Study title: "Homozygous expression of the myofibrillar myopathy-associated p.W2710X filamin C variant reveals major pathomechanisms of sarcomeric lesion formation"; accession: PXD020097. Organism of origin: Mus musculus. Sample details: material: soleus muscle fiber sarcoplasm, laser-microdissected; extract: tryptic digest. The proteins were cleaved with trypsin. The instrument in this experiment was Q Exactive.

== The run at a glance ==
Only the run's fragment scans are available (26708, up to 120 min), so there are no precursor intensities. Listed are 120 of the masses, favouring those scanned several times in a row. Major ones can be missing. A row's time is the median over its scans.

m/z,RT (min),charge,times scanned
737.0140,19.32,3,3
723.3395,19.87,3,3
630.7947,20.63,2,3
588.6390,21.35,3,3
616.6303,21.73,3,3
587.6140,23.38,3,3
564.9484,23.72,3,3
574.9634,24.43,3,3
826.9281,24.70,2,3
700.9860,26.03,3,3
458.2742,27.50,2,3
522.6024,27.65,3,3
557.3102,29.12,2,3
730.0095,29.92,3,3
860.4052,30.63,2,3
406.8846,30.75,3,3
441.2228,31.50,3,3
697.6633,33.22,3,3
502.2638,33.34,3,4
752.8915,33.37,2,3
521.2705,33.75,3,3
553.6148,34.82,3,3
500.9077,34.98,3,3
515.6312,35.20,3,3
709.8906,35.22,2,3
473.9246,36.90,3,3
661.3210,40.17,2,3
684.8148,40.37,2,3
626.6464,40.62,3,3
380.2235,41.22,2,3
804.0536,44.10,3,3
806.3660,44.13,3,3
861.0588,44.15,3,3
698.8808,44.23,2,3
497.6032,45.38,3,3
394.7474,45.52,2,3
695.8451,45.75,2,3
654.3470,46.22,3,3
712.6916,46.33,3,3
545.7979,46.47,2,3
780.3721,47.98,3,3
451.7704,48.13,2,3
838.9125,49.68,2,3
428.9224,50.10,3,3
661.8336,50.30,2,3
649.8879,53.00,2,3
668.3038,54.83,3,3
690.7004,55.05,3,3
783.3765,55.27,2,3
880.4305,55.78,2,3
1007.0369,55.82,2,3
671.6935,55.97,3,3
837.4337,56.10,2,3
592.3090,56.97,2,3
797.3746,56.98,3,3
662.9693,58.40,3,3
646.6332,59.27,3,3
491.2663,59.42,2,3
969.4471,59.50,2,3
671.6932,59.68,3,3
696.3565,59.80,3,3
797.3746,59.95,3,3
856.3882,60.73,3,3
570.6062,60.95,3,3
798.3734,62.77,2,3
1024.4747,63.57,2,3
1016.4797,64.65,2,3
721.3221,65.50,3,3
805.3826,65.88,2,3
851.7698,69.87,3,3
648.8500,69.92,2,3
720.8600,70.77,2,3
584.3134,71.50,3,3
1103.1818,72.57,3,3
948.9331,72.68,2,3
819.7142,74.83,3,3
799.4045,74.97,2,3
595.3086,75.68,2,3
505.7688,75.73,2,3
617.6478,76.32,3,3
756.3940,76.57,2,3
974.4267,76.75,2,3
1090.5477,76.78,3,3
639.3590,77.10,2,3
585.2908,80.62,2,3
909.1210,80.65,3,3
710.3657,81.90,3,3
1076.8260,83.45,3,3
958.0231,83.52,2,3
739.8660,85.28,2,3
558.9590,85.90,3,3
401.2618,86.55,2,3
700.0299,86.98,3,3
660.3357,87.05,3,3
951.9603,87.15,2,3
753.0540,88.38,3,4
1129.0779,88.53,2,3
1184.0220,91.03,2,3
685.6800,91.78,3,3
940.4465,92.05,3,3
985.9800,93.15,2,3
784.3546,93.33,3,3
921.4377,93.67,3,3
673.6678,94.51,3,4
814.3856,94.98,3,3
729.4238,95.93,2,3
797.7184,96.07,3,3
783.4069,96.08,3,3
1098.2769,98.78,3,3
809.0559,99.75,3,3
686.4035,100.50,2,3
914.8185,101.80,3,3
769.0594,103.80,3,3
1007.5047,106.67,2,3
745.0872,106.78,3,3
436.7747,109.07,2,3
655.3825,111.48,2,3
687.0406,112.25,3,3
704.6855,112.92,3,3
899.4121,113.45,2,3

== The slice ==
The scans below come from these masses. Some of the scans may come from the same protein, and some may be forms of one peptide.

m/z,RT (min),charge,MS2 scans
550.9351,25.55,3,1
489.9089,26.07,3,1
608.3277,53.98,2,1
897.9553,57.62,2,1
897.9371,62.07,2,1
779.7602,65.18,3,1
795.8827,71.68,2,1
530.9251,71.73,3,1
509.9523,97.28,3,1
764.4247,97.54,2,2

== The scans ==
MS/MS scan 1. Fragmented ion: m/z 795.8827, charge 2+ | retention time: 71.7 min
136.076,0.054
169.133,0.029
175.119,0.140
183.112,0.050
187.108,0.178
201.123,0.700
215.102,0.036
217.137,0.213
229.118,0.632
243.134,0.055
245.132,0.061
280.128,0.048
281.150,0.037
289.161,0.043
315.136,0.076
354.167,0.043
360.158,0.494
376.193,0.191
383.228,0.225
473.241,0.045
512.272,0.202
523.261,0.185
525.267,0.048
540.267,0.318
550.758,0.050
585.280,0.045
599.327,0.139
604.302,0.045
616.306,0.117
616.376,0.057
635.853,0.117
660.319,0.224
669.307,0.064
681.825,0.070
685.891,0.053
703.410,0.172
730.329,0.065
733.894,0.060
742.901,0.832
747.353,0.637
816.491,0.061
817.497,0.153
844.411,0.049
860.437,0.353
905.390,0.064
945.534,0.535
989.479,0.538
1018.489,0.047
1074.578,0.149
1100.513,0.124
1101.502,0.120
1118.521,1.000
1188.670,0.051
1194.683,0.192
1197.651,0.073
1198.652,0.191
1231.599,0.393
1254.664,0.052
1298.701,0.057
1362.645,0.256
Likeliest peptide: DIMIEELSHFSNR
Certainty: 99%
Not ruled out: nothing close
Explained peaks: 175.119 [y1+], 289.161 [y2+], 376.193 [y3+], 523.261 [y4+], 660.319 [y5+], 747.353 [y6+], 860.437 [y7+], 989.479 [y8+], 1118.521 [y9+], 1231.599 [y10+], 616.306 [y10++], 1362.645 [y11+], 681.825 [y11++], 229.118 [b2+], 360.158 [b3+], 473.241 [b4+], 844.411 [b7+], 730.329 [y6-NH3+], 1100.513 [y9-H2O+], 1101.502 [y9-NH3+], 550.758 [y9-H2O++], 201.123 [a2+], 217.137 [internal-IM-CO], 243.134 [internal-IE], 245.132 [internal-IM]

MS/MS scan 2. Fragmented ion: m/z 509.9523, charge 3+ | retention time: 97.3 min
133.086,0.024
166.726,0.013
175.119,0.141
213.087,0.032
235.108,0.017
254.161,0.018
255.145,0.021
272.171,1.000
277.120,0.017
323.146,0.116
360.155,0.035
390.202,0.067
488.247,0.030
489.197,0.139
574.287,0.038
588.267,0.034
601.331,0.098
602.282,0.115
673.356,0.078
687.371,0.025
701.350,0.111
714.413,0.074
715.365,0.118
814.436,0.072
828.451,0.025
Likeliest peptide: VPDFELLLLTDPR
Certainty: 99%
Not ruled out: nothing close
Explained peaks: 175.119 [y1+], 272.171 [y2+], 488.247 [y4+], 601.331 [y5+], 714.413 [y6+], 588.267 [b5+], 701.350 [b6+], 814.436 [b7+], 254.161 [y2-H2O+], 255.145 [y2-NH3+], 673.356 [a6+], 213.087 [internal-PD], 277.120 [internal-FE], 360.155 [internal-PDF], 390.202 [internal-FEL], 489.197 [internal-PDFE], 602.282 [internal-PDFEL], 715.365 [internal-PDFELL]

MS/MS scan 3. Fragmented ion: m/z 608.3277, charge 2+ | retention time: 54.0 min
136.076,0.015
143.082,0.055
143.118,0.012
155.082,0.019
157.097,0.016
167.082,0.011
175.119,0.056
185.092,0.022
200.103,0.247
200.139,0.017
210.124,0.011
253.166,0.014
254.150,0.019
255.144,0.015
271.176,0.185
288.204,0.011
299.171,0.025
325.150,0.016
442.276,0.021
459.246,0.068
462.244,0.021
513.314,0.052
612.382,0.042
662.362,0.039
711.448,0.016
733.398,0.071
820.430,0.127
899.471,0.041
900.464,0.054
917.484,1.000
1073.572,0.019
Likeliest peptide: AAGVPSASITWR
Certainty: 99%
Not ruled out: nothing close
Explained peaks: 175.119 [y1+], 462.244 [y3+], 662.362 [y5+], 733.398 [y6+], 820.430 [y7+], 917.484 [y8+], 459.246 [y8++], 1073.572 [y10+], 143.082 [b2+], 200.103 [b3+], 299.171 [b4+], 899.471 [y8-H2O+], 900.464 [y8-NH3+], 271.176 [a4+], 157.097 [internal-GV], 167.082 [internal-PS-H2O], 185.092 [internal-PS], 254.150 [internal-GVP]

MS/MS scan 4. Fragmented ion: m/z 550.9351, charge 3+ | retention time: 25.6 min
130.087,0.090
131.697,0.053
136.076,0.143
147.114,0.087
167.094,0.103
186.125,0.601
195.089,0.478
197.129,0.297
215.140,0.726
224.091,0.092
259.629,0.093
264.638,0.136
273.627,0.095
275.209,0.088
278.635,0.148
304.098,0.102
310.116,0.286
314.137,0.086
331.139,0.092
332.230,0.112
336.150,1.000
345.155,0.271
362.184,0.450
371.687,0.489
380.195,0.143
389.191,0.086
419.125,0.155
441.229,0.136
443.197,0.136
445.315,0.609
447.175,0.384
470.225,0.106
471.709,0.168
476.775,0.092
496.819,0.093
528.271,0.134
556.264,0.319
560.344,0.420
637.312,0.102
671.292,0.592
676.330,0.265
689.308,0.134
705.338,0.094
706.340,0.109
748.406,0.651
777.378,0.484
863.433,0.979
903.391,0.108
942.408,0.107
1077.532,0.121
Likeliest peptide: EIHGHDVDGMDLGKK
Certainty: 99%
Not ruled out: nothing close
Explained peaks: 147.114 [y1+], 275.209 [y2+], 332.230 [y3+], 445.315 [y4+], 560.344 [y5+], 748.406 [y7+], 863.433 [y8+], 1077.532 [y10+], 470.225 [y13+++], 380.195 [b3+], 689.308 [b6+], 345.155 [b6++], 903.391 [b8+], 130.087 [y1-NH3+], 362.184 [b3-H2O+], 556.264 [b5-H2O+], 278.635 [b5-H2O++], 671.292 [b6-H2O+], 336.150 [b6-H2O++], 443.197 [b8-H2O++], 942.408 [b9-H2O+], 471.709 [b9-H2O++], 215.140 [a2+], 167.094 [internal-HG-CO], 186.125 [internal-GK], 195.089 [internal-HG], 304.098 [internal-DGM], 310.116 [internal-GHD], 419.125 [internal-DGMD], 447.175 [internal-HGHD]

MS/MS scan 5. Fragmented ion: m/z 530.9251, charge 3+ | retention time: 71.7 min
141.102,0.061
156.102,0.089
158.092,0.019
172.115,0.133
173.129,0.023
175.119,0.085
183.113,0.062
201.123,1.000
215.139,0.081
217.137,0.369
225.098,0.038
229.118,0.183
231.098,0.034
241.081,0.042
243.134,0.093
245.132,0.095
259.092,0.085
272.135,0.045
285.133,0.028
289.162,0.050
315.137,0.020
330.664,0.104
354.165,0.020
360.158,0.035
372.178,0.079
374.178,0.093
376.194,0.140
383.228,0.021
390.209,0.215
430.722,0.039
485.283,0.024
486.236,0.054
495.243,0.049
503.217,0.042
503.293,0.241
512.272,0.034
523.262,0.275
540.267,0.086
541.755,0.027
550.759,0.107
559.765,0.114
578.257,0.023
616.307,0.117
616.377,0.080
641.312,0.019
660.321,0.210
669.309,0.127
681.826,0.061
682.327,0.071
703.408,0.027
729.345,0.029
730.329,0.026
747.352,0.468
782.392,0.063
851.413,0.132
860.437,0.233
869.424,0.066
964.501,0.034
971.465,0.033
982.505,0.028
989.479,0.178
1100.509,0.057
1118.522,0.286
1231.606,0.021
The same neutral mass as scan 1, at another charge and at about the same time. Shared peaks include scan 1's y5+, y6+, y7+, y8+, y9+, y10+, y10++ and y11++.
Likeliest peptide: DIMIEELSHFSNR
Certainty: 99%
Not ruled out: nothing close
Explained peaks: 175.119 [y1+], 289.162 [y2+], 376.194 [y3+], 523.262 [y4+], 660.321 [y5+], 330.664 [y5++], 747.352 [y6+], 374.178 [y6++], 860.437 [y7+], 430.722 [y7++], 989.479 [y8+], 495.243 [y8++], 1118.522 [y9+], 559.765 [y9++], 1231.606 [y10+], 616.307 [y10++], 681.826 [y11++], 229.118 [b2+], 360.158 [b3+], 158.092 [y1-NH3+], 272.135 [y2-NH3+], 729.345 [y6-H2O+], 730.329 [y6-NH3+], 971.465 [y8-H2O+], 486.236 [y8-H2O++], 1100.509 [y9-H2O+], 550.759 [y9-H2O++], 201.123 [a2+], 215.139 [internal-IE-CO], 217.137 [internal-IM-CO], 225.098 [internal-SH], 231.098 [internal-EE-CO], 241.081 [internal-EE-H2O], 243.134 [internal-IE], 245.132 [internal-IM], 259.092 [internal-EE], 285.133 [internal-HF], 354.165 [internal-IEE-H2O], 372.178 [internal-IEE], 503.217 [internal-MIEE], 682.327 [y11++ iso1]

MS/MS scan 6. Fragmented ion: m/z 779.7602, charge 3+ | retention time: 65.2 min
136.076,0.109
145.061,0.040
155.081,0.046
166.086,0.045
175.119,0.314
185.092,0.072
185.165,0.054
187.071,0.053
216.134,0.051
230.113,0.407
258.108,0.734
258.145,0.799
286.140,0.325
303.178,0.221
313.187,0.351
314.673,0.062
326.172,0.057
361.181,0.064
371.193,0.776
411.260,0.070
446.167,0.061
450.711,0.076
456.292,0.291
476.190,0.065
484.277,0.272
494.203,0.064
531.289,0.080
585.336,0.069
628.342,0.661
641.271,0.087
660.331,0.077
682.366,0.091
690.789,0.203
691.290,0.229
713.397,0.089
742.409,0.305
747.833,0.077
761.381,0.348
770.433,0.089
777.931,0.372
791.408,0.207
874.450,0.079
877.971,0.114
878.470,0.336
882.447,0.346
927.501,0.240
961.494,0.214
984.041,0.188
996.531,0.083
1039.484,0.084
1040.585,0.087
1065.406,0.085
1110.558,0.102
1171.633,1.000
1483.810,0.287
Likeliest peptide: (+57.02)-AELLVAEAPSKPITVTVEEQR
Certainty: 65%
Not ruled out: AE(+57.02)LLVAEAPSKPITVTVEEQR (confidence 10%)
The doubt is over which residue is modified.
Explained peaks (top candidate): 175.119 [y1+], 303.178 [y2+], 660.331 [y5+], 761.381 [y6+], 961.494 [y8+], 1171.633 [y10+], 1483.810 [y13+], 742.409 [y13++], 777.931 [y14++], 877.971 [y16++], 927.501 [y17++], 984.041 [y18++], 1040.585 [y19++], 258.108 [b2+], 371.193 [b3+], 484.277 [b4+], 230.113 [a2+], 185.092 [internal-PS], 216.134 [internal-SK], 313.187 [internal-PSK], 411.260 [internal-PITV]

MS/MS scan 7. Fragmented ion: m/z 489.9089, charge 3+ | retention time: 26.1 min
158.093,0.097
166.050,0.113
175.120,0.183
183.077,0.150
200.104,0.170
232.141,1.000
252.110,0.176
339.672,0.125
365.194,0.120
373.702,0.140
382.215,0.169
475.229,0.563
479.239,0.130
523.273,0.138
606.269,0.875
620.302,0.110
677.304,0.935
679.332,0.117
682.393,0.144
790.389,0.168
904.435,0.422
Likeliest peptide: AQINHNIAMQN(+0.98)GR
Certainty: 99%
Not ruled out: nothing close
Explained peaks: 175.120 [y1+], 232.141 [y2+], 475.229 [y4+], 606.269 [y5+], 677.304 [y6+], 790.389 [y7+], 904.435 [y8+], 200.104 [b2+], 339.672 [b6++], 158.093 [y1-NH3+], 183.077 [b2-NH3+], 252.110 [internal-NH], 365.194 [internal-INH], 479.239 [internal-INHN]

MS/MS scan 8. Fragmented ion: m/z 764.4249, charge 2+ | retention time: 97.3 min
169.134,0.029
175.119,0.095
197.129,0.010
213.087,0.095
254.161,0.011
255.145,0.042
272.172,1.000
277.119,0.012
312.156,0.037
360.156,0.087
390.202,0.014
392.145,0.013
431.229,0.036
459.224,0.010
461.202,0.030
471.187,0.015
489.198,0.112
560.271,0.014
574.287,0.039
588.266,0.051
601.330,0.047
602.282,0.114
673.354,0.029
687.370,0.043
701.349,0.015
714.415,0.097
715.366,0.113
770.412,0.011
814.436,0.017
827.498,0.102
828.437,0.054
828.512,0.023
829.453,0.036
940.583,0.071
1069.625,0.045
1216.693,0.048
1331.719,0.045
The same neutral mass as scan 2, in a different charge state and at about the same time. Shared peaks include that scan's b5+, b6+, b7+, y1+, y2+, y5+ and y6+.
Likeliest peptide: VPDFELLLLTDPR
Certainty: 99%
Not ruled out: nothing close
Explained peaks: 175.119 [y1+], 272.172 [y2+], 601.330 [y5+], 714.415 [y6+], 827.498 [y7+], 940.583 [y8+], 1069.625 [y9+], 1216.693 [y10+], 1331.719 [y11+], 197.129 [b2+], 312.156 [b3+], 459.224 [b4+], 588.266 [b5+], 701.349 [b6+], 814.436 [b7+], 254.161 [y2-H2O+], 255.145 [y2-NH3+], 169.134 [a2+], 431.229 [a4+], 560.271 [a5+], 673.354 [a6+], 213.087 [internal-PD], 277.119 [internal-FE], 360.156 [internal-PDF], 390.202 [internal-FEL], 392.145 [internal-DFE], 489.198 [internal-PDFE], 602.282 [internal-PDFEL], 715.366 [internal-PDFELL]

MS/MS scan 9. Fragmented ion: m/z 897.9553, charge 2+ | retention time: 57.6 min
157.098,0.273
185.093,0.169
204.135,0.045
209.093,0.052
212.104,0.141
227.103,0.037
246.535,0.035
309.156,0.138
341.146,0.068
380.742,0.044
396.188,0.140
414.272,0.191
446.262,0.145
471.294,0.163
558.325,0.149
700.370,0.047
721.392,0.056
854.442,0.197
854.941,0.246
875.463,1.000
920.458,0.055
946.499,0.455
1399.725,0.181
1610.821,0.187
Likeliest peptide: no reliable match

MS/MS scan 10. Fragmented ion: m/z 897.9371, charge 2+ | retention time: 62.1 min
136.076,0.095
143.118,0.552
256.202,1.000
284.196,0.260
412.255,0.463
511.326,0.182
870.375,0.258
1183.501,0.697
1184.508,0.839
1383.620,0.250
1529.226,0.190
Likeliest peptide: (+57.02)-LLQVTPTDSGEYVC(+57.02)R
Certainty: 40%
Not ruled out: nothing close
Explained peaks: 870.375 [y7+], 1183.501 [y10+], 1383.620 [y12+], 284.196 [b2+], 412.255 [b3+], 511.326 [b4+], 143.118 [a1+], 256.202 [a2+], 136.076 [imm. Y], 1184.508 [y10+ iso1]

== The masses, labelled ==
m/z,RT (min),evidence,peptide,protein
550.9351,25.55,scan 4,EIHGHDVDGMDLGKK,Myoz2
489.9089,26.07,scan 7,AQINHNIAMQN(+0.98)GR,Myoz2
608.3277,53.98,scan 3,AAGVPSASITWR,Hspg2
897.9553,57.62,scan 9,unknown,-
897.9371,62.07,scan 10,(+57.02)-LLQVTPTDSGEYVC(+57.02)R (only a guess),"Hspg2, if the peptide is right"
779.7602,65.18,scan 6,(+57.02)-AELLVAEAPSKPITVTVEEQR (uncertain),"Hspg2, if the peptide is right"
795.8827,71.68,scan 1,DIMIEELSHFSNR,Myoz2
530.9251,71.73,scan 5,DIMIEELSHFSNR,Myoz2
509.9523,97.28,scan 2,VPDFELLLLTDPR,Myoz2
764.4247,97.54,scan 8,VPDFELLLLTDPR,Myoz2

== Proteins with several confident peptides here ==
- Scans 1, 2, 4, 5, 7 and 8: 4 peptides of Myozenin-2 (Myoz2, Q9JJW5). These scans cover residues 21-35, 41-53, 79-91 and 206-218 of its 264 residues.